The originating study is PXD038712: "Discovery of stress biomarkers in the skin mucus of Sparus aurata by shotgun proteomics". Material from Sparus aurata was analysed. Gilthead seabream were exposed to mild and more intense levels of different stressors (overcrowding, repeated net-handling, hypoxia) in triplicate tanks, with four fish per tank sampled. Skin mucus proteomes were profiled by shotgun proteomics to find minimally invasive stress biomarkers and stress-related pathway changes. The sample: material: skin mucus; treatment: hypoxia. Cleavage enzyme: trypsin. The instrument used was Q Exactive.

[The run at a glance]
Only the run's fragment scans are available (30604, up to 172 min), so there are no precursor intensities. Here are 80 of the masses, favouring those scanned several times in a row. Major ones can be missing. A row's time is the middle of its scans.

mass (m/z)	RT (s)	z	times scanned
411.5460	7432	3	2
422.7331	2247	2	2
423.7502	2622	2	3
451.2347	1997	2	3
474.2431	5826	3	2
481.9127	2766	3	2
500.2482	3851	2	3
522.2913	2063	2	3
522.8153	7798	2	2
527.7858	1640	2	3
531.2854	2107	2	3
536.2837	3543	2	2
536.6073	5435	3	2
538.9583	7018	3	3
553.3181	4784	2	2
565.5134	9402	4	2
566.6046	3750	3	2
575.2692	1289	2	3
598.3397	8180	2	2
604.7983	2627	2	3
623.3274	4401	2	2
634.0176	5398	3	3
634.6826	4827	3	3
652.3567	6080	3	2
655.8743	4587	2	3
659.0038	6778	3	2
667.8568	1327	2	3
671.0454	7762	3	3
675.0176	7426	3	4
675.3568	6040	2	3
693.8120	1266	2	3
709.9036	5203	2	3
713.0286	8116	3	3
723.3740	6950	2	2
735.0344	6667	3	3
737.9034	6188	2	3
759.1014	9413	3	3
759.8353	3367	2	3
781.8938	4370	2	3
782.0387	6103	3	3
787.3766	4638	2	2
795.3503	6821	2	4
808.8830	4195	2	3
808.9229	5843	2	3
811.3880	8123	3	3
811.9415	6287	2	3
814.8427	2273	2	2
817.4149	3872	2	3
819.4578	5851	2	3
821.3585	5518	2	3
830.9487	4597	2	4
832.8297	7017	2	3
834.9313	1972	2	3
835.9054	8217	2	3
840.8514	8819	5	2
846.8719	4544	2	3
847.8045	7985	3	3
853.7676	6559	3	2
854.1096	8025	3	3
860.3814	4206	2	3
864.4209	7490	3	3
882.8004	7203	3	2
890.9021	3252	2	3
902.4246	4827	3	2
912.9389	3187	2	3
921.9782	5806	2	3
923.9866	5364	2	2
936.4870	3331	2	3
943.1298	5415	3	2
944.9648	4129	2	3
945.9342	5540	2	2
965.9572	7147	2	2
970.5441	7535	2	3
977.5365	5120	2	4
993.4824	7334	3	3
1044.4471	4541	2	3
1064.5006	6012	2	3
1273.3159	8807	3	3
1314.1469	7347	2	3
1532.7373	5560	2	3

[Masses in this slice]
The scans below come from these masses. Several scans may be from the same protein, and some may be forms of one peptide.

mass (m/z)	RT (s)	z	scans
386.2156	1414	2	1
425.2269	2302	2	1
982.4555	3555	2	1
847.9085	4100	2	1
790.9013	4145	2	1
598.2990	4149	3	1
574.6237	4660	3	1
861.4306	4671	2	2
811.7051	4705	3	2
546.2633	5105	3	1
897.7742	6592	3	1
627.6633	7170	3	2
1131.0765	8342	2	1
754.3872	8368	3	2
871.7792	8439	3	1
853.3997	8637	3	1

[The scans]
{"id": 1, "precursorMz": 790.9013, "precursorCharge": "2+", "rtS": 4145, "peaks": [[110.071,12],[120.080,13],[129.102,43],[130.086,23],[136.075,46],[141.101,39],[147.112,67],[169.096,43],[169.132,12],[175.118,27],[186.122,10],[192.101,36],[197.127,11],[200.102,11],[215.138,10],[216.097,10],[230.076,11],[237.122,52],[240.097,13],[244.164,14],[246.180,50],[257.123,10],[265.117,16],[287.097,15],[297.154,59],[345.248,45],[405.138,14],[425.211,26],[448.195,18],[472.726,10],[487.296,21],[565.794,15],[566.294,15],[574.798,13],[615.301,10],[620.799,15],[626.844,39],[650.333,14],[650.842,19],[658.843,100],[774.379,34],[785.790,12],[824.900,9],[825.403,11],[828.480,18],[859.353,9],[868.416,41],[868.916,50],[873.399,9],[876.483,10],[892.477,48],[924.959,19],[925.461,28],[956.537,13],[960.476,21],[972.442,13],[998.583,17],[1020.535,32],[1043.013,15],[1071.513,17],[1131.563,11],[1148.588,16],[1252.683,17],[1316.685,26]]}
Top hit: YTPAQQGEM[Oxidation]TIVVK
Certainty: 0.99
Peak labels:
129.102: y1-H2O
130.086: y1-NH3
136.075: Imm-Y
147.112: y1
237.122: a2
246.180: y2
265.117: b2
297.154: internal-PAQ
345.248: y3
425.211: internal-PAQQ
565.794: y10-H2O++
566.294: y10-H2O++ 13C
574.798: y10++
626.844: y12-CH4SO++
650.333: y12-NH3++
658.843: y12++
828.480: y8-CH4SO
892.477: y8
956.537: y9-CH4SO
1020.535: y9
1131.563: y10-NH3
1148.588: y10
1252.683: y12-CH4SO
1316.685: y12

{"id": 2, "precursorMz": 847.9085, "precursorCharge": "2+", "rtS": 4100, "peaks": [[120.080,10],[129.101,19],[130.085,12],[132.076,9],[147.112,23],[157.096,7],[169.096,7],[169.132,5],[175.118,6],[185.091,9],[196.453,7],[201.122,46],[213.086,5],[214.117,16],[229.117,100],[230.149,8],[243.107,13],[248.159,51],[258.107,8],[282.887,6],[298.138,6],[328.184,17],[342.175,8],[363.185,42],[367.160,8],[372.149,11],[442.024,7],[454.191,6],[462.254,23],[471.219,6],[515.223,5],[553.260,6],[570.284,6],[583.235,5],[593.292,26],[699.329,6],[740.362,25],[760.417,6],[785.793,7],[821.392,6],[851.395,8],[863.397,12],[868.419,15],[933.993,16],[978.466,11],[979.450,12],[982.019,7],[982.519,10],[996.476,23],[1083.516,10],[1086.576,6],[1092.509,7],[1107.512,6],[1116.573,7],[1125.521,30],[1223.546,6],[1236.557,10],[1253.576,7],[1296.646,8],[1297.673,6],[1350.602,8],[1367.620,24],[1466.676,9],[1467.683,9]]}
Top hit: VEVNQEQQFMVDTK
Certainty: 0.99
Peak labels:
120.080: Imm-F
129.101: y1-H2O
130.085: y1-NH3
147.112: y1
201.122: a2
214.117: internal-VN
229.117: b2
230.149: y2-H2O
243.107: internal-NQ
248.159: y2
258.107: internal-QE
328.184: b3
342.175: internal-VNQ
363.185: y3
372.149: internal-NQE
462.254: y4
471.219: internal-EVNQ
553.260: b5-NH3
570.284: b5
593.292: y5
699.329: b6
740.362: y6
851.395: y7-NH3
868.419: y7
978.466: y8-H2O
979.450: y8-NH3
996.476: y8
1107.512: y9-H2O
1125.521: y9
1236.557: y10-NH3
1253.576: y10
1350.602: y11-NH3
1367.620: y11
1466.676: y12
1467.683: y12 13C

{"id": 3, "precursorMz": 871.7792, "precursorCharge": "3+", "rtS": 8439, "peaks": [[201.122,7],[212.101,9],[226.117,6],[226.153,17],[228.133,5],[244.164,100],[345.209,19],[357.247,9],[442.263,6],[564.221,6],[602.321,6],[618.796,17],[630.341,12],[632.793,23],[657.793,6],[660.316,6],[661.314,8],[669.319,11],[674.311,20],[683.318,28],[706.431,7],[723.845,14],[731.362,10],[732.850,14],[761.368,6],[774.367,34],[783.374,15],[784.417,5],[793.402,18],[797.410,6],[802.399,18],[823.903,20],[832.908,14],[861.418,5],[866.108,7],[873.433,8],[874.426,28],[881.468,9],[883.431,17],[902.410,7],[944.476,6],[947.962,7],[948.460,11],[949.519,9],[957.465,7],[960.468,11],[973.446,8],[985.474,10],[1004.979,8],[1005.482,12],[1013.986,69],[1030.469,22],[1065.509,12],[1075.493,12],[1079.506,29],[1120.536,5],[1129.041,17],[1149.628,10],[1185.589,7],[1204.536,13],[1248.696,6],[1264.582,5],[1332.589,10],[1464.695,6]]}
Top hit: C[Pyro-carbamidomethyl]TYRPIQAGPHTVTVTFGGMVIPK
Certainty: 0.70
Peak labels:
201.122: internal-TV
226.117: internal-AGP
226.153: y2-H2O
244.164: y2
357.247: y3
564.221: b4
632.793: b11++
674.311: b12-H2O++
683.318: b12++
723.845: b13-H2O++
732.850: b13++
783.374: b14++
823.903: b15-H2O++
832.908: b15++
866.108: precursor-NH3+++
874.426: b16-H2O++
883.431: b16++
902.410: b7
947.962: b17-H2O++
948.460: b17-NH3++
949.519: y9
973.446: b8
985.474: b18++
1004.979: b19-H2O++
1005.482: b19-NH3++
1013.986: b19++
1030.469: b9
1079.506: b20++
1120.536: b21-NH3++
1129.041: b21++
1149.628: y11
1185.589: b22++
1248.696: y12
1264.582: b11
1464.695: b13

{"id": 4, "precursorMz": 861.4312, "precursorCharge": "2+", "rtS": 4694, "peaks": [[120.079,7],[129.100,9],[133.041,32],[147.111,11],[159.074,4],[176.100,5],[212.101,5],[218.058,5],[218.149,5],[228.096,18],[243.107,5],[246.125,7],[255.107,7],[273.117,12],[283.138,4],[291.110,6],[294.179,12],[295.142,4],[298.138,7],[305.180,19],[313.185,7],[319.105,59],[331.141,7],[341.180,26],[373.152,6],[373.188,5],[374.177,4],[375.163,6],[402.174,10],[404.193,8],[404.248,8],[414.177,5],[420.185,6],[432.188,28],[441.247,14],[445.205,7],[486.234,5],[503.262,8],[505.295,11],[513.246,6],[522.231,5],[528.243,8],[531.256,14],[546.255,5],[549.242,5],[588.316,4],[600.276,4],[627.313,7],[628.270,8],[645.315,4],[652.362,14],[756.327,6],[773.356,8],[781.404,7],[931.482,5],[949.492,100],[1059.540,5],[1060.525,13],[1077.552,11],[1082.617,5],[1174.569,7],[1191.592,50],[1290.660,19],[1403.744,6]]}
Top hit: TGC[Carbamidomethyl]LVNQPAEFTVSAK
Certainty: 0.99
Peak labels:
120.079: Imm-F
129.100: y1-H2O
133.041: Imm-C(cam)
147.111: y1
159.074: b2
218.058: internal-GC[Carbamidomethyl]
218.149: y2
243.107: internal-NQ
291.110: a3
298.138: internal-PAE
305.180: y3
319.105: b3
331.141: internal-GC[Carbamidomethyl]L
373.188: internal-C[Carbamidomethyl]LV
404.193: a4
404.248: y4
414.177: b4-H2O
432.188: b4
445.205: internal-PAEF
503.262: a5
505.295: y5
513.246: b5-H2O
531.256: b5
546.255: internal-PAEFT
628.270: b6-NH3
652.362: y6
756.327: b7-NH3
773.356: b7
781.404: y7
931.482: y9-H2O
949.492: y9
1059.540: y10-H2O
1060.525: y10-NH3
1077.552: y10
1174.569: y11-NH3
1191.592: y11
1290.660: y12
1403.744: y13

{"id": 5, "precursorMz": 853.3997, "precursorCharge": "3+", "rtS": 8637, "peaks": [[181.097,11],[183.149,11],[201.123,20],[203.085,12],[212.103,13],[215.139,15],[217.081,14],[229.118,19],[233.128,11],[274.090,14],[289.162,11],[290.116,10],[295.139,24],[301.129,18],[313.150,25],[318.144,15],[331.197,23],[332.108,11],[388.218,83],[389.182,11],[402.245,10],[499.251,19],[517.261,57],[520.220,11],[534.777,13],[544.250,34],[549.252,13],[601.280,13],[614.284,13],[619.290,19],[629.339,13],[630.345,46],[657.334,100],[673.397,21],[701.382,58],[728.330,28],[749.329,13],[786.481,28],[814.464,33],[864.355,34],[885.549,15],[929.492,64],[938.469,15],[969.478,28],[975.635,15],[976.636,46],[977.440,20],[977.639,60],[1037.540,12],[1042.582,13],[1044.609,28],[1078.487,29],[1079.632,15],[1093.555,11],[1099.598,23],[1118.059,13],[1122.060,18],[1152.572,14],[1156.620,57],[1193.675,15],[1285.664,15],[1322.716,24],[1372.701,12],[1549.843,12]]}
Top hit: MASFTVFTDDASEGGLDLAIEGPSK
Certainty: 0.99
Peak labels:
203.085: b2
290.116: b3
331.197: y3
332.108: internal-TDD
388.218: y4
499.251: y5-H2O
517.261: y5
520.220: b5-H2O
619.290: b6-H2O
630.345: y6
701.382: y7
814.464: y8
929.492: y9
1042.582: y10
1099.598: y11
1156.620: y12
1285.664: y13
1372.701: y14
Apparently also in the isolation window: HYTAAIPTNVVGPYDNFNIENGHVLSALINR/4 at m/z 853.19, with y2 289.162, b2 301.129, y3 402.245, b5 544.250, b6 657.334, y6 673.397, y7 786.481, y8 885.549, b9 969.478, y10 1079.632, y11 1193.675, y12 1322.716, y14 1549.843

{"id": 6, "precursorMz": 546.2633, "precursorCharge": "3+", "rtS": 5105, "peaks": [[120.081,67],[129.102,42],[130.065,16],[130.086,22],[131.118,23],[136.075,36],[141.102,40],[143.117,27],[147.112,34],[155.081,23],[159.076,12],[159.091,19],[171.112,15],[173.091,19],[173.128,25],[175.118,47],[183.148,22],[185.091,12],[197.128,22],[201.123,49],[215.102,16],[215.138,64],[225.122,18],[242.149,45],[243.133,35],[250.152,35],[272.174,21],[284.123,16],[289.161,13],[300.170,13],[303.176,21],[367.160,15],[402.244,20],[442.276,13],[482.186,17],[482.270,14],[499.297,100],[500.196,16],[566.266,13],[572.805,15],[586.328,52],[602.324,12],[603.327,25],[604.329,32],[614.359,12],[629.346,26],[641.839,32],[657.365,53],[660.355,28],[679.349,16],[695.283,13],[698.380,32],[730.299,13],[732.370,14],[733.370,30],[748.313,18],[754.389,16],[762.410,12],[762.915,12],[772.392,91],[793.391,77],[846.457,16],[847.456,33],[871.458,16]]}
Top hit: EATTDFTVDASPLNR
Certainty: 0.99
Peak labels:
120.081: Imm-F
173.091: a2
175.118: y1
250.152: y4++
284.123: b3-H2O
289.161: y2
402.244: y3
482.270: y4-NH3
499.297: y4
500.196: b5-H2O
586.328: y5
657.365: y6
748.313: b7-H2O
772.392: y7
871.458: y8

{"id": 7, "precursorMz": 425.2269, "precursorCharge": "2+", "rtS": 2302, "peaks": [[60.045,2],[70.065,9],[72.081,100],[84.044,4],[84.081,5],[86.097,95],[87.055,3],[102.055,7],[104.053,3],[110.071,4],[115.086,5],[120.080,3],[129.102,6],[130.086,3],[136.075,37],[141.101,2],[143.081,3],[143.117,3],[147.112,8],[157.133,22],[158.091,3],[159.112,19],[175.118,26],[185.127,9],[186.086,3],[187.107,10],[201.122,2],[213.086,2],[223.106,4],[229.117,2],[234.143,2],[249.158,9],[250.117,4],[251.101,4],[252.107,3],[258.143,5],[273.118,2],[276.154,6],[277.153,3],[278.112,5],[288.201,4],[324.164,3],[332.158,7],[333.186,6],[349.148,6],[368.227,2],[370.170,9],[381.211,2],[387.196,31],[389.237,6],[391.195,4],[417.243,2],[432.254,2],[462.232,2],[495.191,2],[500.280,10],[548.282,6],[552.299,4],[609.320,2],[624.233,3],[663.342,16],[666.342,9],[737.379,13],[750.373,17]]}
Top hit: VSYIPDR
Certainty: 0.99
Peak labels:
60.045: Imm-S
70.065: Imm-P
72.081: Imm-V
86.097: Imm-L/I
136.075: Imm-Y
158.091: y1-NH3
159.112: a2
175.118: y1
187.107: b2
213.086: internal-PD
223.106: internal-SY-CO
249.158: internal-YI-CO
251.101: internal-SY
273.118: y2-NH3
277.153: internal-YI
332.158: b3-H2O
370.170: y3-NH3
387.196: y3
500.280: y4
663.342: y5
750.373: y6
Apparently also in the isolation window: LANYLEK/2 at m/z 425.74, with y1 147.112, b2 185.127, y2 276.154, y3 389.237, b4 462.232, y4 552.299, y5 666.342, y6 737.379

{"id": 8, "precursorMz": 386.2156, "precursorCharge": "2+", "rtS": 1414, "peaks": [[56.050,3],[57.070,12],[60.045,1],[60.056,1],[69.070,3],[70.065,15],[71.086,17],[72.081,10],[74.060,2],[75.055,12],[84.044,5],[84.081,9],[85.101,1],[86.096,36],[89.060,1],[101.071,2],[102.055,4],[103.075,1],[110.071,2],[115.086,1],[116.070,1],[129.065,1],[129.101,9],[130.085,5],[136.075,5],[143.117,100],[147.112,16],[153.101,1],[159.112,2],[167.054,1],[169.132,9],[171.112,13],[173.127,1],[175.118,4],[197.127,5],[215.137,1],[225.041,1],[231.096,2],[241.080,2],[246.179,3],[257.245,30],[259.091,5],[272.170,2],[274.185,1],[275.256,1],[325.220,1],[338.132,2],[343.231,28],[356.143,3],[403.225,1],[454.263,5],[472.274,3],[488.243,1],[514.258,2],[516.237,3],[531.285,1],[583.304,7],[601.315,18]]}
Top hit: GIEEPVK
Certainty: 0.50
Other possibilities: GLEEPVK 0.50
These differ only by I and L, which have the same mass.
Peak labels (best match):
70.065: Imm-P
72.081: Imm-V
84.044: Imm-E-H2O
84.081: Imm-K-NH3
86.096: Imm-L/I
102.055: Imm-E
129.101: y1-H2O
130.085: y1-NH3
143.117: a2
147.112: y1
153.101: b2-H2O
169.132: internal-PV-CO
171.112: b2
197.127: internal-PV
231.096: internal-EE-CO
241.080: internal-EE-H2O
246.179: y2
259.091: internal-EE
325.220: y3-H2O
338.132: internal-EEP-H2O
343.231: y3
356.143: internal-EEP
454.263: y4-H2O
472.274: y4
583.304: y5-H2O
601.315: y5

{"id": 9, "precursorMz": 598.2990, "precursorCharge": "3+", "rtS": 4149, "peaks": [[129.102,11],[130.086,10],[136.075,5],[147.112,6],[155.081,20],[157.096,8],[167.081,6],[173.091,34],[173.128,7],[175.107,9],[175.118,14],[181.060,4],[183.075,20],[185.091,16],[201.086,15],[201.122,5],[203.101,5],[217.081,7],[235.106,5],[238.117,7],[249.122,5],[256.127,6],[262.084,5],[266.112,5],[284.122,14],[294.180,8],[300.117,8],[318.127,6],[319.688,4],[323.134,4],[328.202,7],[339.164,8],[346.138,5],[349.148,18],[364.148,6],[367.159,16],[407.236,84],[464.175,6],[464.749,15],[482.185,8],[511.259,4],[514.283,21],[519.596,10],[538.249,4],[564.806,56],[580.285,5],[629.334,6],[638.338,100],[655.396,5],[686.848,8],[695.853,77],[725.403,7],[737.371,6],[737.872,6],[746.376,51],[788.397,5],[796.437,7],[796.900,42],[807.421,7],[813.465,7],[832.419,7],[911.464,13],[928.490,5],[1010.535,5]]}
Relative to scan 6, this peptide measures about 156.11 Da heavier. Shared peaks include that scan's y1. Moved by the same mass, divided by the ion's charge: that scan's y4 to 655.396 (y5 here), y4++ to 328.202 (y5++ here), y6 to 813.465 (y7 here), y7 to 928.490 (y8 here).
Top hit: EATTDFTVDASPLNRR
Certainty: 0.99
Peak labels:
157.096: internal-SP-CO
167.081: internal-SP-H2O
173.091: a2
173.128: internal-TV-CO
175.107: internal-TT-CO
175.118: y1
183.075: b2-H2O
185.091: internal-SP
201.086: b2
201.122: internal-TV
203.101: internal-TT
217.081: internal-TD
238.117: internal-ASP-H2O
249.122: internal-FT
256.127: internal-ASP
284.122: b3-H2O
300.117: internal-TTD-H2O
318.127: internal-TTD
319.688: y5-NH3++
328.202: y5++
346.138: internal-TDF-H2O
364.148: internal-TDF
407.236: y7++
464.749: y8++
514.283: y9++
564.806: y10++
629.334: y11-H2O++
638.338: y11++
655.396: y5
686.848: y12-H2O++
695.853: y12++
725.403: y6-NH3
737.371: y13-H2O++
737.872: y13-H2O++ 13C
746.376: y13++
796.437: y7-NH3
796.900: y14++
813.465: y7
832.419: y15++
911.464: y8-NH3
928.490: y8
1010.535: y9-NH3

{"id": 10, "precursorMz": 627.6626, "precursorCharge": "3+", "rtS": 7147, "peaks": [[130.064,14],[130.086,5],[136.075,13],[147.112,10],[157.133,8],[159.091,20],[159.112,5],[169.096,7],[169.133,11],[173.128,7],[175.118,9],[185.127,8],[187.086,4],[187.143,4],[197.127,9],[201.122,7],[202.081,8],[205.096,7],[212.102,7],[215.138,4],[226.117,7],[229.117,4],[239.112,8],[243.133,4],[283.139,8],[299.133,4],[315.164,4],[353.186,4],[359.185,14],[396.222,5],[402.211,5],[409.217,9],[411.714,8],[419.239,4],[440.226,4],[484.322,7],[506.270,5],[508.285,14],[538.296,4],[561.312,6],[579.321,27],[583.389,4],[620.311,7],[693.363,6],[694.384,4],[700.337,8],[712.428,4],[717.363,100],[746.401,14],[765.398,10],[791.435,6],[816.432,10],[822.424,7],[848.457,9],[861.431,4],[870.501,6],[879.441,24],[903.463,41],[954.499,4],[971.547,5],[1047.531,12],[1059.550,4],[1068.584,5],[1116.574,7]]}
Top hit: HTVAVAWGGVSVPNSPFR
Certainty: 0.99
Peak labels:
159.091: Imm-W
169.133: internal-VP-CO
173.128: internal-TV-CO
175.118: y1
197.127: internal-VP
201.122: internal-TV
202.081: internal-NS
212.102: internal-PN
239.112: b2
299.133: internal-PNS
359.185: y6++
402.211: y3-NH3
409.217: b4
411.714: b8++
419.239: y3
440.226: b9++
506.270: y4
508.285: b5
561.312: b6-H2O
579.321: b6
620.311: y5
700.337: y6-NH3
717.363: y6
765.398: b7
816.432: y7
822.424: b8
861.431: b9-H2O
879.441: b9
903.463: y8
1047.531: b11-H2O
1059.550: y10
1116.574: y11

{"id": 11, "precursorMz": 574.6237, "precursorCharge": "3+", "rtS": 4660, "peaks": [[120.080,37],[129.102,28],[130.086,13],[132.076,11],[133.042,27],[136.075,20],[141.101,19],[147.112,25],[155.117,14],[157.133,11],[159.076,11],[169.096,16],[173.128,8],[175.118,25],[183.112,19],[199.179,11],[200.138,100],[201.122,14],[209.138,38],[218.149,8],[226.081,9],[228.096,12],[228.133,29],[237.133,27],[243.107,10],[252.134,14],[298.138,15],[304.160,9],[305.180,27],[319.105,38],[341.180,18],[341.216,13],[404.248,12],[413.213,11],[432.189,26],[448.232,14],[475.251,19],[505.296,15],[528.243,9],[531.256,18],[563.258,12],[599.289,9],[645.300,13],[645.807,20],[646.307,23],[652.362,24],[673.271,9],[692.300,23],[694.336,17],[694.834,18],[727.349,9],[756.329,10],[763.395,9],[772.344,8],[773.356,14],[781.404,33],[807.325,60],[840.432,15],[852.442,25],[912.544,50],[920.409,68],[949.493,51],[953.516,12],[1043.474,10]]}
Same neutral mass as scan 4, in a different charge state. The peaks in common include scan 4's y1, y2, y3, y4, y5, y6, y7 and y9.
Top hit: TGC[Carbamidomethyl]LVNQPAEFTVSAK
Certainty: 0.99
Peak labels:
120.080: Imm-F
129.102: y1-H2O
130.086: y1-NH3
133.042: Imm-C(cam)
147.112: y1
159.076: b2
200.138: y2-H2O
201.122: y2-NH3
218.149: y2
298.138: internal-PAE
305.180: y3
319.105: b3
404.248: y4
432.189: b4
475.251: y9++
505.296: y5
531.256: b5
645.300: b6
652.362: y6
756.329: b7-NH3
763.395: y7-H2O
773.356: b7
781.404: y7
852.442: y8
949.493: y9

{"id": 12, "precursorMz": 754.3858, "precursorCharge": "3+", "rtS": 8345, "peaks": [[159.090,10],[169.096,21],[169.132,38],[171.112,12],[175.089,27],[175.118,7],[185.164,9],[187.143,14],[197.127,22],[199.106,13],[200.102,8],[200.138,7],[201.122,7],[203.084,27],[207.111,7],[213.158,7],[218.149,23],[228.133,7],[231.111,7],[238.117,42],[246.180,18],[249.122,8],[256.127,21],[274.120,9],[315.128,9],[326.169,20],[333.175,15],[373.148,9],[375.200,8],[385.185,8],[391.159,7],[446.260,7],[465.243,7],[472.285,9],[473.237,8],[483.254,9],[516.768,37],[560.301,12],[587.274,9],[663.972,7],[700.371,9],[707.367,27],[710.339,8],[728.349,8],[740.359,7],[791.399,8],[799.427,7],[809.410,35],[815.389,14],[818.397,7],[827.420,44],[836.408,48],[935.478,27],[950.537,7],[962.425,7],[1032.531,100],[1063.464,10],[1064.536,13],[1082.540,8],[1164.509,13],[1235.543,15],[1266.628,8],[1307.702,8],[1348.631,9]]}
Top hit: ASGPGLTSGVPASFPVEFNIDAK
Certainty: 0.99
Peak labels:
169.096: internal-PA
169.132: internal-VP-CO
171.112: internal-GL
197.127: internal-VP
200.138: y2-H2O
201.122: y2-NH3
218.149: y2
228.133: internal-NI
238.117: internal-PAS-H2O
256.127: internal-PAS
326.169: internal-PVE
333.175: y3
373.148: internal-EFN-H2O
375.200: internal-FNI
391.159: internal-EFN
446.260: y4
465.243: b6-H2O
473.237: internal-FPVE
483.254: b6
516.768: y9++
560.301: y5
587.274: internal-PVEFN
707.367: y6
710.339: b9-H2O
728.349: b9
799.427: a10
809.410: b10-H2O
818.397: y7-H2O
827.420: b10
836.408: y7
935.478: y8
1032.531: y9
1064.536: b13-H2O
1082.540: b13
1266.628: y11
Apparently also in the isolation window: AMAPTWEQLATSFEHSDDVK/3 at m/z 755.02, with b2 203.084, y2 246.180, b3 274.120, y9 1063.464, y10 1164.509, y11 1235.543, y12 1348.631

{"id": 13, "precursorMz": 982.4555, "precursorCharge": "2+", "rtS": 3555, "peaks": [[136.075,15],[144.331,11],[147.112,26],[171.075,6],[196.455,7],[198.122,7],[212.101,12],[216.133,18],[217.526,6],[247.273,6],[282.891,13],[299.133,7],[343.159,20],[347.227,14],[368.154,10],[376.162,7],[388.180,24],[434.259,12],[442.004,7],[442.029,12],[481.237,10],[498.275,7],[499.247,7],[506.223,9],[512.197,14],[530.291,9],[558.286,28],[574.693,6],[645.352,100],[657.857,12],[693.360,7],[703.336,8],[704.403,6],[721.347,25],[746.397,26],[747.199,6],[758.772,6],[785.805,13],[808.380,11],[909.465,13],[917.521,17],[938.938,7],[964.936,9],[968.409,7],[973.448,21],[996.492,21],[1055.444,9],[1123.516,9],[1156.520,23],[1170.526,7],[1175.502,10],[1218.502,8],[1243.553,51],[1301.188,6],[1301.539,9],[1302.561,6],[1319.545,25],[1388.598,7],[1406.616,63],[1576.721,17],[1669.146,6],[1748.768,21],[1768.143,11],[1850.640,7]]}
Top hit: SKGDGLYSC[Carbamidomethyl]SYTPNSSLK
Certainty: 0.99
Peak labels:
136.075: Imm-Y
147.112: y1
198.122: b2-H2O
212.101: internal-PN
216.133: b2
299.133: internal-PNS
343.159: internal-GDGL
347.227: y3
388.180: b4
434.259: y4
499.247: internal-PNSSL
530.291: y5-H2O
558.286: b6
645.352: y6
703.336: b7-H2O
721.347: b7
746.397: y7
808.380: b8
909.465: y8
938.938: y17++
968.409: b9
973.448: precursor-H2O++
996.492: y9
1055.444: b10
1156.520: y10
1218.502: b11
1243.553: y11
1301.539: b12-H2O
1319.545: b12
1388.598: y12-H2O
1406.616: y12
1576.721: y14
1748.768: y16

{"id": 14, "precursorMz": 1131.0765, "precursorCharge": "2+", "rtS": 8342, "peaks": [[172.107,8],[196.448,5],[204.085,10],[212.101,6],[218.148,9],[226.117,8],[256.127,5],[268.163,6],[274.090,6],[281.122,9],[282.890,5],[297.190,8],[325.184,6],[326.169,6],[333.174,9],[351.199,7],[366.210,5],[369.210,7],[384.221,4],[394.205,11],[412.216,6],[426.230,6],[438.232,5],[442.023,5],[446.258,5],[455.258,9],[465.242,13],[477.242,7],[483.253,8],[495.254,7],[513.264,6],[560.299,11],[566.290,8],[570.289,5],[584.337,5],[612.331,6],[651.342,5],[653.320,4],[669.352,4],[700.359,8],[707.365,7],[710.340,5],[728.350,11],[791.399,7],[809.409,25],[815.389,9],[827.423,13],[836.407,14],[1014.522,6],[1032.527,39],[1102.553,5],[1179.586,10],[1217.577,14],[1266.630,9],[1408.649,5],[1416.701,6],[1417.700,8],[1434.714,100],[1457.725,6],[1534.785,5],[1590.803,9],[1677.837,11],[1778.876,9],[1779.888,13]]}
The same neutral mass as scan 12, in a different charge state and at about the same time. Shared peaks include scan 12's y2, y3, y4, y5, y6, y7, y9 and y11.
Top hit: ASGPGLTSGVPASFPVEFNIDAK
Certainty: 0.99
Peak labels:
212.101: internal-GPG
218.148: y2
256.127: internal-PAS
268.163: internal-PGL
325.184: internal-GPGL
326.169: internal-PVE
333.174: y3
369.210: internal-PGLT
446.258: y4
455.258: a6
465.242: b6-H2O
483.253: b6
513.264: internal-PGLTSG
560.299: y5
566.290: b7-H2O
653.320: b8-H2O
700.359: a9
707.365: y6
710.340: b9-H2O
728.350: b9
809.409: b10-H2O
827.423: b10
836.407: y7
1014.522: y9-H2O
1032.527: y9
1179.586: y10
1266.630: y11
1416.701: y13-H2O
1417.700: y13-NH3
1434.714: y13
1590.803: y15
1677.837: y16
1778.876: y17
1779.888: y17 13C

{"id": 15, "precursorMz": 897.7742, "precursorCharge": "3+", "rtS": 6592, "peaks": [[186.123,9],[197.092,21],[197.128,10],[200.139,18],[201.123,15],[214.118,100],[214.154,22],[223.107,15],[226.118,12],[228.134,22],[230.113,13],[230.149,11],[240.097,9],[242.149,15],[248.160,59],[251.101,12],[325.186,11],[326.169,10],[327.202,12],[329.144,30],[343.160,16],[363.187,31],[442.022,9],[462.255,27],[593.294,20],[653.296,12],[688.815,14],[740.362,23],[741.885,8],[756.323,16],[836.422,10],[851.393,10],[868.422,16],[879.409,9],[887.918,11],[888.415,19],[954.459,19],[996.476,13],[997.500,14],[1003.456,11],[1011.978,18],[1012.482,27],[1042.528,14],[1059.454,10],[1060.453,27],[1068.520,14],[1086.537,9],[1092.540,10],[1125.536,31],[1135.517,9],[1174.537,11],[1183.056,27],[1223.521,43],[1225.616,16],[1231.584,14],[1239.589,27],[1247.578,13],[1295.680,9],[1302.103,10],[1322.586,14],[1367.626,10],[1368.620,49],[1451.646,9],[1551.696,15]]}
Compared with scan 2, the neutral mass is about 996.50 Da heavier. Shared peaks include scan 2's y2, y3, y4, y5, y6, y7, y8 and y11. Shifted by that mass: scan 2's b2 to 1225.616 (b11 here).
Top hit: VNLDNLDGRVEVNQEQQFMVDTK
Certainty: 0.99
Peak labels:
186.123: a2
197.092: b2-NH3
200.139: internal-NL-CO
214.118: b2
228.134: internal-NL
230.149: y2-H2O
248.160: y2
327.202: b3
343.160: internal-NLD
363.187: y3
462.255: y4
593.294: y5
740.362: y6
851.393: y7-NH3
868.422: y7
954.459: y16++
996.476: y8
997.500: b9
1003.456: y17-NH3++
1011.978: y17++
1012.482: y17++ 13C
1068.520: y18++
1174.537: y20-NH3++
1183.056: y20++
1225.616: b11
1239.589: y21++
1367.626: y11

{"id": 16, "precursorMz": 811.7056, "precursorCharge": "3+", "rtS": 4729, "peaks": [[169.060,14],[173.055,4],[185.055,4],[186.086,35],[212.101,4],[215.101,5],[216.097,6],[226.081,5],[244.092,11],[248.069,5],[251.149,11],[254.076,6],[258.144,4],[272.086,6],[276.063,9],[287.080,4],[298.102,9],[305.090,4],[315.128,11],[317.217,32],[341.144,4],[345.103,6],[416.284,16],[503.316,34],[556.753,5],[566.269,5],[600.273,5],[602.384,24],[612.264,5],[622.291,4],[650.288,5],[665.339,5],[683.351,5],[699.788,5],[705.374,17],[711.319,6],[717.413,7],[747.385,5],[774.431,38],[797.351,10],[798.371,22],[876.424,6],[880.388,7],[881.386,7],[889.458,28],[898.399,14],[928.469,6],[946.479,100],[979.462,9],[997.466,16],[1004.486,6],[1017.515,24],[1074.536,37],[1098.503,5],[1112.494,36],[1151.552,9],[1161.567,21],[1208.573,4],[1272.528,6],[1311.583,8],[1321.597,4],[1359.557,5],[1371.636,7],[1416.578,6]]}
Top hit: ANEPTHFTVDC[Carbamidomethyl]SGAGDGDVSVGIK
Certainty: 0.99
Peak labels:
169.060: b2-NH3
173.055: internal-GD
186.086: b2
215.101: internal-VD
216.097: internal-SGA
226.081: internal-NE-H2O
244.092: internal-NE
248.069: internal-C[Carbamidomethyl]S
276.063: internal-DC[Carbamidomethyl]
287.080: internal-C[Carbamidomethyl]SG-H2O
298.102: b3-NH3
305.090: internal-C[Carbamidomethyl]SG
315.128: b3
317.217: y3
341.144: internal-NEP
345.103: internal-GDGD
416.284: y4
503.316: y5
556.753: b10++
602.384: y6
622.291: a6
650.288: b6
683.351: internal-PTHFTV
699.788: b13-H2O++
717.413: y7
774.431: y8
797.351: b7
880.388: b8-H2O
881.386: b8-H2O 13C
889.458: y9
898.399: b8
928.469: y10-H2O
946.479: y10
979.462: b9-H2O
997.466: b9
1017.515: y11
1074.536: y12
1112.494: b10
1161.567: y13
1272.528: b11
1321.597: y14
1359.557: b12
1416.578: b13

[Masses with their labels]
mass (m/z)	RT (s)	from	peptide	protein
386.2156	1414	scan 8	GIEEPVK (I or L uncertain)	FLNB
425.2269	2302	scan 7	VSYIPDR	FLNB
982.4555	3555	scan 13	SKGDGLYSC[Carbamidomethyl]SYTPNSSLK	FLNB
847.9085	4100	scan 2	VEVNQEQQFMVDTK	FLNB
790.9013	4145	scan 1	YTPAQQGEM[Oxidation]TIVVK	FLNB
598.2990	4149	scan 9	EATTDFTVDASPLNRR	FLNB
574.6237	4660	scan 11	TGC[Carbamidomethyl]LVNQPAEFTVSAK	FLNB
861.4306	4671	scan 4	TGC[Carbamidomethyl]LVNQPAEFTVSAK	FLNB
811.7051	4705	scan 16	ANEPTHFTVDC[Carbamidomethyl]SGAGDGDVSVGIK	FLNB
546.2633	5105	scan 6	EATTDFTVDASPLNR	FLNB
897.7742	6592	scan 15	VNLDNLDGRVEVNQEQQFMVDTK	FLNB
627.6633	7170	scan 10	HTVAVAWGGVSVPNSPFR	FLNB
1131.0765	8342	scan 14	ASGPGLTSGVPASFPVEFNIDAK	FLNB
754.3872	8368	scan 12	ASGPGLTSGVPASFPVEFNIDAK	FLNB
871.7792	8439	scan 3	C[Pyro-carbamidomethyl]TYRPIQAGPHTVTVTFGGMVIPK (uncertain)	FLNB, if the peptide is right
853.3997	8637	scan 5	MASFTVFTDDASEGGLDLAIEGPSK	FLNB

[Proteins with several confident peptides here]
- Scans 1, 2, 4, 5, 6, 7, 8, 9, 10, 11, 12, 13, 14, 15 and 16: 13 peptides of Filamin B (FLNB, A0A671XU40). These scans cover residues 494-500, 656-671, 696-731, 757-780, 903-916, 940-962, 1243-1258, 1519-1541, 1574-1580 and 1840-1864 of its 2605 residues. Scan 3 may belong here too.